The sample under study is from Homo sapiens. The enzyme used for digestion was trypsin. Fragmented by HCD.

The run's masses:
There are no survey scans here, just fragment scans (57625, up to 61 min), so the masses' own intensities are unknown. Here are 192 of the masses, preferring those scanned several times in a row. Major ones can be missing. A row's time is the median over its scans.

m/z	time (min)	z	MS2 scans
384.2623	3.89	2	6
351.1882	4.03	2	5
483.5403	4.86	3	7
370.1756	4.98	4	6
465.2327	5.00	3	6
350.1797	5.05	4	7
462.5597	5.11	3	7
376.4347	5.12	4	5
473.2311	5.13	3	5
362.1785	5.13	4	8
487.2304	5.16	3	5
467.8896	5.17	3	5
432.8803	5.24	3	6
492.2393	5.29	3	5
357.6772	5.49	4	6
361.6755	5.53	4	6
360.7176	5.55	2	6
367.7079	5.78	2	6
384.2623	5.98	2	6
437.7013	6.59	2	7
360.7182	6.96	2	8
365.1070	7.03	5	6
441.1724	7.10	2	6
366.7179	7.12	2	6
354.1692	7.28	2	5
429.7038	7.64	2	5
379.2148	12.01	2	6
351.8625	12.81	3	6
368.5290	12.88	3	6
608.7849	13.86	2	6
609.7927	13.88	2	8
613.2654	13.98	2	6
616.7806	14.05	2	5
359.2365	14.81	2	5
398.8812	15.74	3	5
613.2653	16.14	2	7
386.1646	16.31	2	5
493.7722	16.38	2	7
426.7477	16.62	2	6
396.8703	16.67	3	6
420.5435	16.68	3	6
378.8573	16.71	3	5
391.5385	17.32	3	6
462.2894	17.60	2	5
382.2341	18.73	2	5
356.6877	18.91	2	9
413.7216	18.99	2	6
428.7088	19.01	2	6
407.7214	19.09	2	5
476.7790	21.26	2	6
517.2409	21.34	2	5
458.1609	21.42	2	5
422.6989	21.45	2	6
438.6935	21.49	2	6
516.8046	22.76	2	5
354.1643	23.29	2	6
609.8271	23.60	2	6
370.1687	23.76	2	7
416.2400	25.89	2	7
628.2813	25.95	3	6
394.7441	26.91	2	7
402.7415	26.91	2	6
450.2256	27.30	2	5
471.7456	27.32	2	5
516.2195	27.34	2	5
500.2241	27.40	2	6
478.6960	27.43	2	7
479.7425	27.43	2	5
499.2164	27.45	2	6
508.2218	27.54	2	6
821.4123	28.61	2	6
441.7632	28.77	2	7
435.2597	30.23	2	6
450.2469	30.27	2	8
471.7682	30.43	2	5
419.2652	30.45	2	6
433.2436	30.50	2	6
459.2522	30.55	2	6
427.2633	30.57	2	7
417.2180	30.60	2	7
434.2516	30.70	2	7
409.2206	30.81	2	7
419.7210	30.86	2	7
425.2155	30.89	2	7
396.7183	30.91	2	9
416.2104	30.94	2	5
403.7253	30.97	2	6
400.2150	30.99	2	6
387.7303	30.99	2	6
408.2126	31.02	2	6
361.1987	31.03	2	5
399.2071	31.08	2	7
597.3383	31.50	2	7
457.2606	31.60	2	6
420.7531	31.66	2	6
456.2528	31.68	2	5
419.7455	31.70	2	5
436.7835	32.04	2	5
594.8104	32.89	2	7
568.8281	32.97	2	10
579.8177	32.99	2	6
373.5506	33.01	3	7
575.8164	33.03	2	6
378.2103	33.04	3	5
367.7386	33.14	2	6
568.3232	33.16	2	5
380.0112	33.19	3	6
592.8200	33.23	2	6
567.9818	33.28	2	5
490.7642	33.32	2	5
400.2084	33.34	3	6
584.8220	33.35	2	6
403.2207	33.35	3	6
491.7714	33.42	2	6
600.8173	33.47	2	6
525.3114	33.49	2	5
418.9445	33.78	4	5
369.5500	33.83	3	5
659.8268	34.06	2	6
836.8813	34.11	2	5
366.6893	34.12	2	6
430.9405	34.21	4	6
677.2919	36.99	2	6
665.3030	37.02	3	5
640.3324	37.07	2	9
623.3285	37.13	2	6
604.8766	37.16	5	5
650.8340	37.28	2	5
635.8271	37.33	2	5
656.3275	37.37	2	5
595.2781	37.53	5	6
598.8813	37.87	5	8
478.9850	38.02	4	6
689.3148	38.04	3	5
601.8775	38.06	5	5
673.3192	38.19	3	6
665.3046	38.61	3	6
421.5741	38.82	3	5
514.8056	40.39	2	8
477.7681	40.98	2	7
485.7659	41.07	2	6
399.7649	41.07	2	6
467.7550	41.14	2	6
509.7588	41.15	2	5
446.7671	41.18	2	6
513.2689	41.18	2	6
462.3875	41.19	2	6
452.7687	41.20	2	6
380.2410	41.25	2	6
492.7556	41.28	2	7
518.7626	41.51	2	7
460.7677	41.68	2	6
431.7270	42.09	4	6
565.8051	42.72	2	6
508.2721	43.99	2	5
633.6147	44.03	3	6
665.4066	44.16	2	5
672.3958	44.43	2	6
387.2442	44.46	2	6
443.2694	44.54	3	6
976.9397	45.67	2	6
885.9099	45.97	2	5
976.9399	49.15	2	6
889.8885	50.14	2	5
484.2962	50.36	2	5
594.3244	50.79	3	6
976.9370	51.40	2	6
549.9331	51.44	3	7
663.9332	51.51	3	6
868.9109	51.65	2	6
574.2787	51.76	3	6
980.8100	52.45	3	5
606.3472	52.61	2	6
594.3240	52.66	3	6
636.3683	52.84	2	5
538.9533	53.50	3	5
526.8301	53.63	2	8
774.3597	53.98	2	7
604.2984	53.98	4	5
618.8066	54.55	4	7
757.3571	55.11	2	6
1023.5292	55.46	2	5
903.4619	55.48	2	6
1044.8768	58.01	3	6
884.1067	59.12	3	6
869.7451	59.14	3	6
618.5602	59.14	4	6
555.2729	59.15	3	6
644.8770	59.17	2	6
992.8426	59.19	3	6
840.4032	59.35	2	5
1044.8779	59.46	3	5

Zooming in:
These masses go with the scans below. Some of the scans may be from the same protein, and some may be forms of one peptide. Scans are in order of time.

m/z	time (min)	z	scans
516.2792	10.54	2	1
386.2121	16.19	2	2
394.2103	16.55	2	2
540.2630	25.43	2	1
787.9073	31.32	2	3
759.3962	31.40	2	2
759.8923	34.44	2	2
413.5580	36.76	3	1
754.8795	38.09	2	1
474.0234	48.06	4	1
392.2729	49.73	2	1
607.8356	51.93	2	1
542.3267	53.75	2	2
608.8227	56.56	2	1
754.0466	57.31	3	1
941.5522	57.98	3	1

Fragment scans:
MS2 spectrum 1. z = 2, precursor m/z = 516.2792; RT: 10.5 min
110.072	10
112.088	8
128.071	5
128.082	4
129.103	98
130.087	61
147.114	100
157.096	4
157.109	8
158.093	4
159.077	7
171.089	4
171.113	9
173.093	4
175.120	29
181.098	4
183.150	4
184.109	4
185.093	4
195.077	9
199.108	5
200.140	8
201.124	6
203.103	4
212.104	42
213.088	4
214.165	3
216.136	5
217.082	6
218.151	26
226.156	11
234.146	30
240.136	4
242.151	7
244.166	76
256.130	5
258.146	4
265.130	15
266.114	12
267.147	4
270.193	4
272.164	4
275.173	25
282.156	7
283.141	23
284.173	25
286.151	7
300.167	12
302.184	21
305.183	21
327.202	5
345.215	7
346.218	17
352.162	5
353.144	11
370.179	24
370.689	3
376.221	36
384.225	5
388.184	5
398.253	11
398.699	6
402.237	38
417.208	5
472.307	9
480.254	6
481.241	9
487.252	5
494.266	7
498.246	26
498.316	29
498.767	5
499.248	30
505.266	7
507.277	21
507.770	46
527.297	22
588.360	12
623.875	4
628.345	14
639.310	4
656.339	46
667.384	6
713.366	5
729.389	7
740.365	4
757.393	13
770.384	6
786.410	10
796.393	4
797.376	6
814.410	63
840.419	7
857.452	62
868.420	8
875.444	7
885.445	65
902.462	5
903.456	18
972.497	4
Candidate: RLQEETGAK (99%)
Peaks accounted for:
ion	m/z
imm. R-NH3	112.088
y1-H2O	129.103
y1-NH3	130.087
y1	147.114
internal TG	159.077
y2-H2O	200.140
y2-NH3	201.124
y2	218.151
internal LQ	242.151
y3-NH3	258.146
b2	270.193
y3	275.173
y4	376.221
b3	398.253
b7-H2O^2	398.699
y5-H2O	487.252
y5	505.266
prec-H2O^2	507.277
prec-NH3^2	507.770
b4	527.297
a5	628.345
b5-NH3	639.310
b5	656.339
a6	729.389
b6-NH3	740.365
b6	757.393
a7	786.410
b7-H2O	796.393
b7-NH3	797.376
b7	814.410
a8	857.452
b8-NH3	868.420
y8	875.444
b8	885.445

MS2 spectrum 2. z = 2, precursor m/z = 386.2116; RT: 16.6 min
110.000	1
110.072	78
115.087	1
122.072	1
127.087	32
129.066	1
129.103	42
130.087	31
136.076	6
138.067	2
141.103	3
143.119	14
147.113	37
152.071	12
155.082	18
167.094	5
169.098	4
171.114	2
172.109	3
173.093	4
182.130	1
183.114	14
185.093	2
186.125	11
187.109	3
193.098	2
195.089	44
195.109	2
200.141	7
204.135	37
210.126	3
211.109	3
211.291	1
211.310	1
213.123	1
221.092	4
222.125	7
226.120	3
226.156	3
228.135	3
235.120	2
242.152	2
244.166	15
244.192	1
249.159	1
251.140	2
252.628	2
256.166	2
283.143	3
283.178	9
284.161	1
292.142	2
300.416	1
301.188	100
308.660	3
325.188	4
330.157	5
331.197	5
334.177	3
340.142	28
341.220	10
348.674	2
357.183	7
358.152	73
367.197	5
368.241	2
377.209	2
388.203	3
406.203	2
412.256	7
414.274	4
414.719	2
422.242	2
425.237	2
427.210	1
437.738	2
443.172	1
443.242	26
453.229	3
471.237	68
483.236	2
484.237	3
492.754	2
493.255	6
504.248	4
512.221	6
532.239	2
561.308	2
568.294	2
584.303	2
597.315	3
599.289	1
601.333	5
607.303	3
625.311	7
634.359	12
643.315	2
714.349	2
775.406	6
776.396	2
Candidate: HGYIPGK (99%)
Peaks accounted for:
ion	m/z
imm. H	110.072
internal PG-CO	127.087
y1-H2O	129.103
y1-NH3	130.087
imm. Y	136.076
y1	147.113
internal PG	155.082
a2	167.094
y2-H2O	186.125
y2-NH3	187.109
internal GY-CO	193.098
b2	195.089
y2	204.135
internal GY	221.092
y3-H2O	283.178
y3-NH3	284.161
y3	301.188
a3	330.157
internal GYI	334.177
b3-H2O	340.142
b3	358.152
prec-H2O^2	377.209
y4	414.274
a4	443.242
b4-H2O	453.229
b4	471.237
b5	568.294
a6	597.315
b6-H2O	607.303
b6	625.311
y6	634.359

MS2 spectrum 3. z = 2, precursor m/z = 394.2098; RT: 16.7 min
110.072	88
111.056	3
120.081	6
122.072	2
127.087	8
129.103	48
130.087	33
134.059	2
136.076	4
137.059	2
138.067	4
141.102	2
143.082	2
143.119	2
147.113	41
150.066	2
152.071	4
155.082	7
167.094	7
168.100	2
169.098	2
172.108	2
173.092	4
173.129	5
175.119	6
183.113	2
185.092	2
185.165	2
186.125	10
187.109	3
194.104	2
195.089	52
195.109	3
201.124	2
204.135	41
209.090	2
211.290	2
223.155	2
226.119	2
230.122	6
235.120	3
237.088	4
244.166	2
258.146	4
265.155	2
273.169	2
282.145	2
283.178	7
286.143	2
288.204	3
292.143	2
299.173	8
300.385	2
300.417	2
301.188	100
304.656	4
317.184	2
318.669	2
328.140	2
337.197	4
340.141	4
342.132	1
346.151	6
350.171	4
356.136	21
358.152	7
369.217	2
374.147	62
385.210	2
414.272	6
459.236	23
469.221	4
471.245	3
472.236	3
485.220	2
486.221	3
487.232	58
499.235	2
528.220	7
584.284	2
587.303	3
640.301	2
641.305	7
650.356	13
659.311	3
Candidate: unidentified

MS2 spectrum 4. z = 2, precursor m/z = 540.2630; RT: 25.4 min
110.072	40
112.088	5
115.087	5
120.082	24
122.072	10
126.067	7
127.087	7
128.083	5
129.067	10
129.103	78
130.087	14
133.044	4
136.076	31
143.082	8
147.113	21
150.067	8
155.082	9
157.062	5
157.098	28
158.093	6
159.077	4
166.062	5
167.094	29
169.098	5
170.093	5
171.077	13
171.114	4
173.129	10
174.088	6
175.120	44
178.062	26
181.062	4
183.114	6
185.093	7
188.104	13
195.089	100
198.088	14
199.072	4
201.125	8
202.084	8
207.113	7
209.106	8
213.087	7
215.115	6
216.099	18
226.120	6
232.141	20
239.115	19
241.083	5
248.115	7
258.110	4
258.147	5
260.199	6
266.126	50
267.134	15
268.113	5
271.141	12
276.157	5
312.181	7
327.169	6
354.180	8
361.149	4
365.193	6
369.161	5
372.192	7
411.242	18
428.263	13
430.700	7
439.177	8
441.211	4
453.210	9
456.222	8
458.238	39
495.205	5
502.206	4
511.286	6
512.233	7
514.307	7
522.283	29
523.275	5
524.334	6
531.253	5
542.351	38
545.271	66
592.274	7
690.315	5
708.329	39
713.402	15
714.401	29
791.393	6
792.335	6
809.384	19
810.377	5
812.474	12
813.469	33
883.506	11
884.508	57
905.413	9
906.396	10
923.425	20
Candidate: no reliable match

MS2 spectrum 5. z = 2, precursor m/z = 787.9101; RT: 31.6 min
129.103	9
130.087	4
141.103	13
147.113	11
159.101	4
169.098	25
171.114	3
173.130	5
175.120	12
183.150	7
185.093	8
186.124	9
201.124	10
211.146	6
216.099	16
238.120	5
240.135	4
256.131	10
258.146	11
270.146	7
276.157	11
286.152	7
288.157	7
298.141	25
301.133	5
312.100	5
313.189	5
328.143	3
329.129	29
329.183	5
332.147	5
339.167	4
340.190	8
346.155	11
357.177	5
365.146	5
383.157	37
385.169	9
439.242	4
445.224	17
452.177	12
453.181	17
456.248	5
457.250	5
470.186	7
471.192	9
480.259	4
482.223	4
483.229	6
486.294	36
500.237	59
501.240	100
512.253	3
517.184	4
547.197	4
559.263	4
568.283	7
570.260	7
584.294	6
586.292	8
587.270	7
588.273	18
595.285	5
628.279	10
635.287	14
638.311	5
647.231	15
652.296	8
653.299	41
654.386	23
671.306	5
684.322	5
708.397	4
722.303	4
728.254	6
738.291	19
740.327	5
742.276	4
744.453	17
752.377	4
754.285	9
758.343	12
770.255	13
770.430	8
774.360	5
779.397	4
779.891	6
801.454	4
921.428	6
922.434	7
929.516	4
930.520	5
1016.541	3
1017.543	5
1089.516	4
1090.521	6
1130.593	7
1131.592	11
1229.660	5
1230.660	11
Candidate: C[Carbamidomethyl]K[Carbamidomethyl]VNSGAFPAPIEK (70%)
Peaks accounted for:
ion	m/z
y1-H2O	129.103
y1-NH3	130.087
y1	147.113
internal SGA	216.099
y2-H2O	258.146
y2	276.157
b2-H2O	328.143
b2-NH3	329.129
internal PIE	340.190
b2	346.155
b3	445.224
y4	486.294
b4	559.263
y6	654.386
b7	774.360
prec-NH3^2	779.397
y7	801.454
b8	921.428
b8 13C	922.434
y9	929.516
y9 13C	930.520
y10	1016.541
b10	1089.516
y11	1130.593
y12	1229.660

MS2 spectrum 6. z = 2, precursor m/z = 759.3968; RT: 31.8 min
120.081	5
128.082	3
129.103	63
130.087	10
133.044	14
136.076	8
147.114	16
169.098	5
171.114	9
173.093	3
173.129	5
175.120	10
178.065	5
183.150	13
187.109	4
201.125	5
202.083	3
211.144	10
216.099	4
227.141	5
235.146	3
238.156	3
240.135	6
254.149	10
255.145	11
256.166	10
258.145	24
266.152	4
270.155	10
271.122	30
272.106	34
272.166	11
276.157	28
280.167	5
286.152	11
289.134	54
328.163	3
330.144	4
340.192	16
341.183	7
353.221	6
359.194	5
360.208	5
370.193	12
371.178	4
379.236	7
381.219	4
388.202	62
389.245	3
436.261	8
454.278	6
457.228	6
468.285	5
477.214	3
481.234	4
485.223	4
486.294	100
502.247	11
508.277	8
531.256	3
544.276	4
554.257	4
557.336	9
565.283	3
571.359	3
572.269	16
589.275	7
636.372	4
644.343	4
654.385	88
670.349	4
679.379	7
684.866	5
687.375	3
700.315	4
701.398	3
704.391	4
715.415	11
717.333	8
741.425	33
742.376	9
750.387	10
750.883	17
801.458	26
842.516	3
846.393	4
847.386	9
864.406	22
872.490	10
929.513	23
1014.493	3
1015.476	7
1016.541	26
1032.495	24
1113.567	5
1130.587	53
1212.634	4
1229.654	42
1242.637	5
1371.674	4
Candidate: C[Carbamidomethyl]KVNSGAFPAPIEK (99%)
Peaks accounted for:
ion	m/z
imm. F	120.081
y1-H2O	129.103
y1-NH3	130.087
a1	133.044
y1	147.114
internal PA	169.098
internal PI-CO	183.150
internal NS	202.083
internal PI	211.144
internal SGA	216.099
y2-H2O	258.145
internal PAP	266.152
b2-H2O	271.122
b2-NH3	272.106
y2	276.157
b2	289.134
internal NSGA	330.144
a3	360.208
b3-H2O	370.193
b3-NH3	371.178
internal PAPI	379.236
b3	388.202
y3	389.245
y4-H2O	468.285
b9^2	481.234
b4-NH3	485.223
y4	486.294
b4	502.247
internal PAPIE	508.277
y5	557.336
b11^2	565.283
b5	589.275
y6-H2O	636.372
y6	654.385
y13^2	679.379
b7-NH3	700.315
b7	717.333
prec-H2O^2	750.387
prec-NH3^2	750.883
y7	801.458
b8-H2O	846.393
b8-NH3	847.386
b8	864.406
y8	872.490
y9	929.513
b10-H2O	1014.493
b10-NH3	1015.476
y10	1016.541
b10	1032.495
y11-NH3	1113.567
y11	1130.587
y12-NH3	1212.634
y12	1229.654
b12	1242.637
b13	1371.674

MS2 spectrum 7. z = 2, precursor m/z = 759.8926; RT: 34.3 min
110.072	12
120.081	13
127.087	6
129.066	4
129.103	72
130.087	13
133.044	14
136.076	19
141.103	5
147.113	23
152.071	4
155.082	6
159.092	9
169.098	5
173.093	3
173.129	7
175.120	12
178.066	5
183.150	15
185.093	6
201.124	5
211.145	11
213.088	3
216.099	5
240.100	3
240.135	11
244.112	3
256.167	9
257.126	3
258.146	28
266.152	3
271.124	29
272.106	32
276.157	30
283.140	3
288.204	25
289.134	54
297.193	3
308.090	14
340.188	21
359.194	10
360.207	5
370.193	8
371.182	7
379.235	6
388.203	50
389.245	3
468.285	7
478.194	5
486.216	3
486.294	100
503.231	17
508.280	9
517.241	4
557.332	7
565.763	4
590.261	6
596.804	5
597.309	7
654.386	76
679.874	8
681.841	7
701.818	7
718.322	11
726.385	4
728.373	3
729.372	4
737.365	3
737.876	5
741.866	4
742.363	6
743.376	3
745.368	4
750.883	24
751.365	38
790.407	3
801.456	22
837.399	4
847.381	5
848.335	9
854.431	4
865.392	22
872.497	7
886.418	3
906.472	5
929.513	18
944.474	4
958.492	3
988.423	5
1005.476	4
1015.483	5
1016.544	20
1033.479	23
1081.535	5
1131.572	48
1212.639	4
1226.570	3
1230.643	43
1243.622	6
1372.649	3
Compared with scan 6, this peptide measures about 0.99 Da heavier. The peaks in common include scan 6's y3, y4, y5, y6, y7, y8, y9 and y10. Shifted by that mass: scan 6's b4 to 503.231, b5 to 590.261, b7 to 718.322, b8 to 865.392, b10 to 1033.479.
Candidate: C[Carbamidomethyl]KVN[Deamidated]SGAFPAPIEK (99%)
Peaks accounted for:
ion	m/z
imm. F	120.081
internal GA	129.066
y1-H2O	129.103
y1-NH3	130.087
a1	133.044
internal PA-CO	141.103
y1	147.113
internal PA	169.098
internal PI-CO	183.150
internal PI	211.145
internal SGA	216.099
y2-H2O	258.146
internal PAP	266.152
b2-H2O	271.124
b2-NH3	272.106
y2	276.157
b2	289.134
internal PIE	340.188
a3	360.207
b3-H2O	370.193
internal PAPI	379.235
b3	388.203
y3	389.245
y4-H2O	468.285
y4	486.294
b4	503.231
internal PAPIE	508.280
b10^2	517.241
y5	557.332
b5	590.261
y6	654.386
y13^2	679.874
b7	718.322
prec-H2O^2	750.883
y7	801.456
a8	837.399
b8-H2O	847.381
b8	865.392
y8	872.497
y9	929.513
y10	1016.544
b10	1033.479
y11	1131.572
y12-H2O	1212.639
y12	1230.643
b12	1243.622
b13	1372.649

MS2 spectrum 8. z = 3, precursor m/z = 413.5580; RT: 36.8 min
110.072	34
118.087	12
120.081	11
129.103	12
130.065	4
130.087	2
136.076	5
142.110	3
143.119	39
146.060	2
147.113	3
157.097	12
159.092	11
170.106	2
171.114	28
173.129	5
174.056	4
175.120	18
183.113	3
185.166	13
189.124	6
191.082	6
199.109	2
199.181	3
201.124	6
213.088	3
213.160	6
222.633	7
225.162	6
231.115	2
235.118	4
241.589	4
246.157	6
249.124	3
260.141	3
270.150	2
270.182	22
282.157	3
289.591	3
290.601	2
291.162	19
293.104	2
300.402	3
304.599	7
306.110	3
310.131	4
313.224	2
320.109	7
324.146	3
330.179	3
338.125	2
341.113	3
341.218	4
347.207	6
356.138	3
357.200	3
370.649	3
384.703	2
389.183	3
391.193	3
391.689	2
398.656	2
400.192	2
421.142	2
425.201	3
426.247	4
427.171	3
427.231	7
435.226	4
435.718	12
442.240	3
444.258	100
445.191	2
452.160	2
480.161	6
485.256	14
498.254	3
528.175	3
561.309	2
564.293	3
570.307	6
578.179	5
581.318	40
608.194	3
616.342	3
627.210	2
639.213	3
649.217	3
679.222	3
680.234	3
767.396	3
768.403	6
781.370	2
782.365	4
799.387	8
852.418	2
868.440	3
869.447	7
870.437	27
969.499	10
Candidate: VGIVAW[Dioxidation]HPTAR (90%)
Peaks accounted for:
ion	m/z
imm. H	110.072
a2	129.103
internal GI-CO	143.119
b2	157.097
imm. W	159.092
internal GI	171.114
y1	175.120
internal IV-CO	185.166
internal PT	199.109
internal IV	213.160
y4^2	222.633
internal HP	235.118
y2	246.157
b3	270.182
y5-H2O^2	282.157
y5^2	291.162
y3-NH3	330.179
internal GIVA	341.218
y3	347.207
internal W[Dioxidation]H	356.138
internal VAW[Dioxidation]	389.183
y6-H2O^2	391.193
y6-NH3^2	391.689
y6^2	400.192
y4-H2O	426.247
internal AW[Dioxidation]H	427.171
y4-NH3	427.231
y7^2	435.718
y4	444.258
y8^2	485.256
y5-NH3	564.293
y10^2	570.307
y5	581.318
y6-H2O	781.370
y6-NH3	782.365
y6	799.387
y7-H2O	852.418
y7	870.437
y8	969.499

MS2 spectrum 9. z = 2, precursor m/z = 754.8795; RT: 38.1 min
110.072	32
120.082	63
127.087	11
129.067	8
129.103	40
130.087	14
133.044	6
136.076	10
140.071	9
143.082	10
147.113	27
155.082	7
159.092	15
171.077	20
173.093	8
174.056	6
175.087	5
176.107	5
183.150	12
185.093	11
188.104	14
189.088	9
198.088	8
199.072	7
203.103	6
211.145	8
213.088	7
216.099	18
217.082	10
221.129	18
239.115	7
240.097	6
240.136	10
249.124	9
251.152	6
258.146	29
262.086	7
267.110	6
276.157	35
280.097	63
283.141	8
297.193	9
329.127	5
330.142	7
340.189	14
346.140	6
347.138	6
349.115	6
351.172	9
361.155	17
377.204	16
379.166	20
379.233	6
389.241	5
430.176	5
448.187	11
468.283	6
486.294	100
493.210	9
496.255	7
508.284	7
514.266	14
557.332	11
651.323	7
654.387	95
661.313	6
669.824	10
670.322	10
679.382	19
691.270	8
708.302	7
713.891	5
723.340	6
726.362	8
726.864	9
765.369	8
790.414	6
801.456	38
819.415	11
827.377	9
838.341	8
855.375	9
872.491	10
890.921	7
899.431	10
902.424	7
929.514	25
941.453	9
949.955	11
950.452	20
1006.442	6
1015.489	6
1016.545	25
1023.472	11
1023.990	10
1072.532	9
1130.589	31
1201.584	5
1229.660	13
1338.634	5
Against scan 6, this peptide measures about 9.03 Da lighter. Recurring here: scan 6's y6, y7, y8, y9, y10, y11, y12 and y13^2. Moved by the same mass: scan 6's b2 to 280.097, b3 to 379.166, b4 to 493.210, b7 to 708.302, b8 to 855.375.
Candidate: C[Trioxidation]KVNSGAFPAPIEK (90%)
Peaks accounted for:
ion	m/z
imm. F	120.082
internal GA	129.067
y1-H2O	129.103
y1-NH3	130.087
y1	147.113
internal PI-CO	183.150
internal SGA-H2O	198.088
internal PI	211.145
internal SGA	216.099
y2-H2O	258.146
b2-H2O	262.086
y2	276.157
b2	280.097
internal NSGA	330.142
internal PIE	340.189
b7-NH3^2	346.140
a3	351.172
b3-H2O	361.155
b3	379.166
internal PAPI	379.233
y3	389.241
y4-H2O	468.283
y4	486.294
b4	493.210
y5	557.332
y6	654.387
y13^2	679.382
b7-NH3	691.270
b7	708.302
y7	801.456
a8	827.377
b8-NH3	838.341
b8	855.375
y8	872.491
y9	929.514
b10-NH3	1006.442
y10	1016.545
y11	1130.589
y12	1229.660

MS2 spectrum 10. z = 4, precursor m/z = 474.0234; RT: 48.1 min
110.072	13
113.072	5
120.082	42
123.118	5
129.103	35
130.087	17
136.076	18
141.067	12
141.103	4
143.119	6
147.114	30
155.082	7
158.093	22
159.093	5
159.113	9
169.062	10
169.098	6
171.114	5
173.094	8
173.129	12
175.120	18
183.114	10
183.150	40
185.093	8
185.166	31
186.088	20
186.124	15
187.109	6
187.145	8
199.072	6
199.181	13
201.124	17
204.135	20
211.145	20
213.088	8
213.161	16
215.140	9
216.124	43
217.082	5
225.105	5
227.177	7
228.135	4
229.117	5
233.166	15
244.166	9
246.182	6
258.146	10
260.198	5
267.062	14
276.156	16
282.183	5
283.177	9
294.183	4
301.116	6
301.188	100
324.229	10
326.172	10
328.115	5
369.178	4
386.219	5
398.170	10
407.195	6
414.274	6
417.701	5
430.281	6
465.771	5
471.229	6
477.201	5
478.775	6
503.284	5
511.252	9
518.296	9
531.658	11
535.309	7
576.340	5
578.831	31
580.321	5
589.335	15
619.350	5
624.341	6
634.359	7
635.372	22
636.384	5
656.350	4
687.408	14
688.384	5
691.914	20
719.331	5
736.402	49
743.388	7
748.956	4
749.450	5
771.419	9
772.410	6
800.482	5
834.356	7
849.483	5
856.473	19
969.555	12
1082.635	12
Against scan 2, this peptide measures about 1121.66 Da heavier. Shared peaks include that scan's y1, y2, y3, y4 and y6.
Candidate: NADPILISLK[Carbamidomethyl]HGYIPGK (90%)
Peaks accounted for:
ion	m/z
imm. H	110.072
y1-H2O	129.103
y1-NH3	130.087
imm. Y	136.076
y1	147.114
a2	158.093
b2-NH3	169.062
b2	186.088
y2-H2O	186.124
y2-NH3	187.109
y2	204.135
y3-H2O	283.177
b3	301.116
y3	301.188
internal PIL	324.229
internal DPI	326.172
y10^3	386.219
b4	398.170
y4	414.274
y8^2	478.775
b5	511.252
y14^3	531.658
y9^2	535.309
y10^2	578.831
b6	624.341
y6	634.359
y11^2	635.372
y12^2	691.914
y7	771.419

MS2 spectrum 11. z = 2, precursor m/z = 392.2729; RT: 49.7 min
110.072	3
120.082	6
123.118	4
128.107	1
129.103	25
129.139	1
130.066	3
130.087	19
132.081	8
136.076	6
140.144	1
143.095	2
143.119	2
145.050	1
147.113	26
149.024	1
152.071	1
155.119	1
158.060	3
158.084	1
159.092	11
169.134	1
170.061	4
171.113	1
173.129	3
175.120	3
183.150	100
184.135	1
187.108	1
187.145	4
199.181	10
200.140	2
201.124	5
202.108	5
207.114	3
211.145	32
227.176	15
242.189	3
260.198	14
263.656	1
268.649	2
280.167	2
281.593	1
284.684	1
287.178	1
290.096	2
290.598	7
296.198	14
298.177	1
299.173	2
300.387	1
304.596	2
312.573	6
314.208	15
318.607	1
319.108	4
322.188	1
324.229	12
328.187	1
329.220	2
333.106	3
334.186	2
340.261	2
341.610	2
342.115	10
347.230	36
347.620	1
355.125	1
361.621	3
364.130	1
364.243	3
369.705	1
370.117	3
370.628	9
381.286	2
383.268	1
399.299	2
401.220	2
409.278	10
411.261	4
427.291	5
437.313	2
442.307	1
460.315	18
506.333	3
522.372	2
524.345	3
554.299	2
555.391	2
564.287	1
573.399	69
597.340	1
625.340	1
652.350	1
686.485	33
Candidate: PILISLK (99%)
Peaks accounted for:
ion	m/z
y1-H2O	129.103
y1-NH3	130.087
y1	147.113
internal IS-CO	173.129
a2	183.150
internal IL-CO	199.181
internal IS	201.124
b2	211.145
internal IL	227.176
y2-H2O	242.189
y2	260.198
internal LIS-H2O	296.198
internal LIS	314.208
b3	324.229
y3-H2O	329.220
internal ILI	340.261
y3	347.230
prec-H2O^2	383.268
internal ILIS	427.291
b4	437.313
y4-H2O	442.307
y4	460.315
b5-H2O	506.333
b5	524.345
y5-H2O	555.391
y5	573.399
y6	686.485

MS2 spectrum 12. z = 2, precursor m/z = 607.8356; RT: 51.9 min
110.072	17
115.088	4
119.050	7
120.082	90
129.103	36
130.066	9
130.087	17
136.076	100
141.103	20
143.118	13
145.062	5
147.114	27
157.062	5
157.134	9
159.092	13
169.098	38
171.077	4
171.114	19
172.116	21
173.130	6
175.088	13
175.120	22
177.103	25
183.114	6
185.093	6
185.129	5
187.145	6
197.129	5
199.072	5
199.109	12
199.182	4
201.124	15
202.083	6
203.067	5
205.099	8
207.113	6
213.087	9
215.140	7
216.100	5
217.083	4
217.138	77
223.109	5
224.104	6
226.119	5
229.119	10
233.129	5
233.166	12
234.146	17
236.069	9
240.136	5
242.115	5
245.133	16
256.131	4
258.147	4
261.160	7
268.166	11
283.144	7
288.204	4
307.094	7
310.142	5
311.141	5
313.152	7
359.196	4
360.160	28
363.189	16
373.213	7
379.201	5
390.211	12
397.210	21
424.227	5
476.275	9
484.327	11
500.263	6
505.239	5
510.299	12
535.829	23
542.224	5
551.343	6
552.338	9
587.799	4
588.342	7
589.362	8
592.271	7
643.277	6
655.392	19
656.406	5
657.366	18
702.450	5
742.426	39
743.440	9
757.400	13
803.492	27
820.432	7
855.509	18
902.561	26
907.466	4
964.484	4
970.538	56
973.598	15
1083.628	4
Candidate: MIDLSGNPVLR (99%)
Peaks accounted for:
ion	m/z
y1	175.120
a2	217.138
internal LSG-H2O	240.136
b2	245.133
internal LSG	258.147
y2	288.204
b3	360.160
y4	484.327
y6	655.392
y7	742.426
y8	855.509
y9	970.538
y10	1083.628

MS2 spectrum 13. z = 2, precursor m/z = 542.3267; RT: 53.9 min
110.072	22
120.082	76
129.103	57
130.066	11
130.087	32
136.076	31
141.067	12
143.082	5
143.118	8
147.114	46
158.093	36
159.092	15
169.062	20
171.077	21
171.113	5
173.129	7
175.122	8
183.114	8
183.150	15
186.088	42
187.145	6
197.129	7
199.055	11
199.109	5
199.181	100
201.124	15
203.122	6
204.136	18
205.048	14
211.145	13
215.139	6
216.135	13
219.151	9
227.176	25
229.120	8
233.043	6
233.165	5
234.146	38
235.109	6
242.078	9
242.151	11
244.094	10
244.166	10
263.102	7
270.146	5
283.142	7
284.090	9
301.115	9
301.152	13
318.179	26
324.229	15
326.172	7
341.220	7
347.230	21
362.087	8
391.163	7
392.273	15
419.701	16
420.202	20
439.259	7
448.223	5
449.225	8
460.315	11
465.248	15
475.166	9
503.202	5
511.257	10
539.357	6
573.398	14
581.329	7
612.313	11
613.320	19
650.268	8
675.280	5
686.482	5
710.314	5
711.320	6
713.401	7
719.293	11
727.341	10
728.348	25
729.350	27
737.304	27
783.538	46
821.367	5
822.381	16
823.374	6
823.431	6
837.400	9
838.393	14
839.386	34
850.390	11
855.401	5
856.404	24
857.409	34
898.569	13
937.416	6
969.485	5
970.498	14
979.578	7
Relative to scan 11, this peptide measures about 300.11 Da heavier. Shared peaks include scan 11's y1, y3, y4, y5 and y6. Shifted by that mass: scan 11's b2 to 511.257 (b5 here).
Candidate: NADPILISLK (95%)
Peaks accounted for:
ion	m/z
y1-H2O	129.103
y1-NH3	130.087
y1	147.114
a2	158.093
b2-NH3	169.062
b2	186.088
b3-NH3	284.090
b3	301.115
internal PIL	324.229
internal DPI	326.172
y3	347.230
y7^2	392.273
internal DPIL	439.259
y4	460.315
b5	511.257
y5	573.398
y6	686.482
y7	783.538
y8	898.569
Probably mixed in: LLQDFFNGK/2 at m/z 541.29, with y2 204.136, b2 227.176, y3 318.179, y4 465.248, y5 612.313, y6 727.341, y7 855.401

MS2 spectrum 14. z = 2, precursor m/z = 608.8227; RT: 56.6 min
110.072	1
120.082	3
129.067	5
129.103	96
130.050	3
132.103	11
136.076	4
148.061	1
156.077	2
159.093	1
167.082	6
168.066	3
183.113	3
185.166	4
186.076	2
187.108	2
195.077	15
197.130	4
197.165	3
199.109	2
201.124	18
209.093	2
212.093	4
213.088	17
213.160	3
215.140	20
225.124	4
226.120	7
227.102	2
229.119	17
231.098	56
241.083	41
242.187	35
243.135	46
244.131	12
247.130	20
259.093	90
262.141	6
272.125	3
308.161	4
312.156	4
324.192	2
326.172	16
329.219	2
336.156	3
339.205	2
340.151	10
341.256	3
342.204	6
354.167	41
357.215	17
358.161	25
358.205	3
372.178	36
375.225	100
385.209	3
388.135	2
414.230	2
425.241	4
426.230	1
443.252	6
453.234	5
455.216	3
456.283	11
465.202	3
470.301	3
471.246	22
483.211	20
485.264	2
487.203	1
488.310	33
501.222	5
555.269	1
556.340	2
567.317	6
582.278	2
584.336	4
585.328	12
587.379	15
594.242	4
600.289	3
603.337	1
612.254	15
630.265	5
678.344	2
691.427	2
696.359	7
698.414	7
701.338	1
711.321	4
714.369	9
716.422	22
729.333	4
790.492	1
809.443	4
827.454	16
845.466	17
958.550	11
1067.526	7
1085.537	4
Candidate: EELEEVIKDI (99%)
Peaks accounted for:
ion	m/z
y1	132.103
internal VI-CO	185.166
internal VI	213.160
internal EL-CO	215.140
internal EL-H2O	225.124
y2-H2O	229.119
a2	231.098
b2-H2O	241.083
internal IK	242.187
internal EL	243.135
internal KD	244.131
y2	247.130
b2	259.093
internal EVI-H2O	324.192
internal EEV-H2O	340.151
internal VIK	341.256
internal EVI	342.204
b3-H2O	354.167
y3-H2O	357.215
internal EEV	358.161
b3	372.178
y3	375.225
y7-H2O^2	414.230
internal VIKD	456.283
y4-H2O	470.301
internal LEEV	471.246
b4-H2O	483.211
y4	488.310
b4	501.222
y5	587.379
b5-H2O	612.254
b5	630.265
y6-H2O	698.414
a6	701.338
b6-H2O	711.321
y6	716.422
b6	729.333
y7-H2O	827.454
y7	845.466
y8	958.550
b9-H2O	1067.526
b9	1085.537

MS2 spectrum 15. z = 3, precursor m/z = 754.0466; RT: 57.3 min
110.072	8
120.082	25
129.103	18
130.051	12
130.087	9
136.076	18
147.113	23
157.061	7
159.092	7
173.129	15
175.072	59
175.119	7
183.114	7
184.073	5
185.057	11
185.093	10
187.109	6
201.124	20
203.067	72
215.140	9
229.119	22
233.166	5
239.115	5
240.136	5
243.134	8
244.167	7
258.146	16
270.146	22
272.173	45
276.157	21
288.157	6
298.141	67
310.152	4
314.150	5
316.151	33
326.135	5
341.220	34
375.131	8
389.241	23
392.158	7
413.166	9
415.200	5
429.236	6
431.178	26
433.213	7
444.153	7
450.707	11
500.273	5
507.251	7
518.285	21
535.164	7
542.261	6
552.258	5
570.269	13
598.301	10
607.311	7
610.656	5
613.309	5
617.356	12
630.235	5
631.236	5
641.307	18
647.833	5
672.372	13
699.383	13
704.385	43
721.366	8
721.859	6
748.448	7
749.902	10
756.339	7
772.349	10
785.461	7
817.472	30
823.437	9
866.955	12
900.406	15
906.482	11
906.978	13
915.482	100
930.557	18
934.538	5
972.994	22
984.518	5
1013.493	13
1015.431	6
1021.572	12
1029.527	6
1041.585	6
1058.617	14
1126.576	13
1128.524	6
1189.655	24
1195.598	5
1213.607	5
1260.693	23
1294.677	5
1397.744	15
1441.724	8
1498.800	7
Candidate: no peptide assigned

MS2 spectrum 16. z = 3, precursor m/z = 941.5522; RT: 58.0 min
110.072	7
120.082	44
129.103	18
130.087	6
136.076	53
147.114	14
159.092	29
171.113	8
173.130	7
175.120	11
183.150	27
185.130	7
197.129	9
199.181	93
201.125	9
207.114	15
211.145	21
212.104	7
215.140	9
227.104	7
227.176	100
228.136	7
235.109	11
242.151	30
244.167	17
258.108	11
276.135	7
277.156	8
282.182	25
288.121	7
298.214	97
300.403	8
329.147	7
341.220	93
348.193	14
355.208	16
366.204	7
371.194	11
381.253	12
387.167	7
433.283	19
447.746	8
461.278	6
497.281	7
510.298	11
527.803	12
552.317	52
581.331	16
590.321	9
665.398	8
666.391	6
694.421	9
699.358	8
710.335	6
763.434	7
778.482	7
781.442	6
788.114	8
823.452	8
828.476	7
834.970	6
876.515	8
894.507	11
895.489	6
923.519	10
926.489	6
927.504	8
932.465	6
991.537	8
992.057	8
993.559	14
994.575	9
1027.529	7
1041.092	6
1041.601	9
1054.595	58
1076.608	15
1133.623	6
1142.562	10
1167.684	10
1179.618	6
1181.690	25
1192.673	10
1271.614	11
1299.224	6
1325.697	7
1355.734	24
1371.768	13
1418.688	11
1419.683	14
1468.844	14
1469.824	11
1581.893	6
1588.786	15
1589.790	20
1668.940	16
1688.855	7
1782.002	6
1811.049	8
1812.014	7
Candidate: LIAYPIAVEALSLIYNK[Carbamidomethyl]DLLPNPPK (35%)
Peaks accounted for:
ion	m/z
y1-H2O	129.103
y1-NH3	130.087
imm. Y	136.076
y1	147.114
y3^2	171.113
internal LS-CO	173.130
internal PI-CO	183.150
internal IA	185.130
a2	199.181
internal LS	201.125
internal AY-CO	207.114
internal PI	211.145
internal PN	212.104
b2	227.176
y4^2	228.136
internal AY	235.109
y2	244.167
internal IY	277.156
internal PIA	282.182
b3	298.214
y3	341.220
internal IAY	348.193
internal AVEA	371.194
internal PIAV	381.253
a4	433.283
b4	461.278
internal PIAVE	510.298
y5	552.317
internal PIAVEA	581.331
y6	665.398
y7	778.482
y14^2	834.970
y18^2	1041.092
b10	1041.601
y19^2	1076.608
y10	1192.673
y11	1355.734
y13	1581.893
y14	1668.940

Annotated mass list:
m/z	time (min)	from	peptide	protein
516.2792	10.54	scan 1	RLQEETGAK	KHDRBS1 (or a close relative)
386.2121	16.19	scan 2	HGYIPGK	CORO1C
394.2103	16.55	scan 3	not assigned	-
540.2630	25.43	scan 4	not assigned	-
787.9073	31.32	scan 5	C[Carbamidomethyl]K[Carbamidomethyl]VNSGAFPAPIEK (uncertain)	-
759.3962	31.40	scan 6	C[Carbamidomethyl]KVNSGAFPAPIEK	-
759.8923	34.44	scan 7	C[Carbamidomethyl]KVN[Deamidated]SGAFPAPIEK	-
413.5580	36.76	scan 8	VGIVAW[Dioxidation]HPTAR	CORO1C
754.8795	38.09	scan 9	C[Trioxidation]KVNSGAFPAPIEK	-
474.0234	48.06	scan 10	NADPILISLK[Carbamidomethyl]HGYIPGK	CORO1C
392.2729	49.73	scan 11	PILISLK	CORO1C (or a close relative)
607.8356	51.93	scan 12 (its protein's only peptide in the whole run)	MIDLSGNPVLR	CDIPT (rests on one peptide)
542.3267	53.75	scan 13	NADPILISLK	CORO1C
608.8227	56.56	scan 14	EELEEVIKDI	PSMA5
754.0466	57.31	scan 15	not assigned	-
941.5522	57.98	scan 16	LIAYPIAVEALSLIYNK[Carbamidomethyl]DLLPNPPK (only a guess)	malE, if the peptide is right

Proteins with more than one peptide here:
- Scans 2, 8, 10, 11 and 13: 5 peptides of Coronin-1C (CORO1C, Q9ULV4). These scans cover residues 133-143 and 382-398 of its 474 residues. 1 of the peptides could also come from a close relative.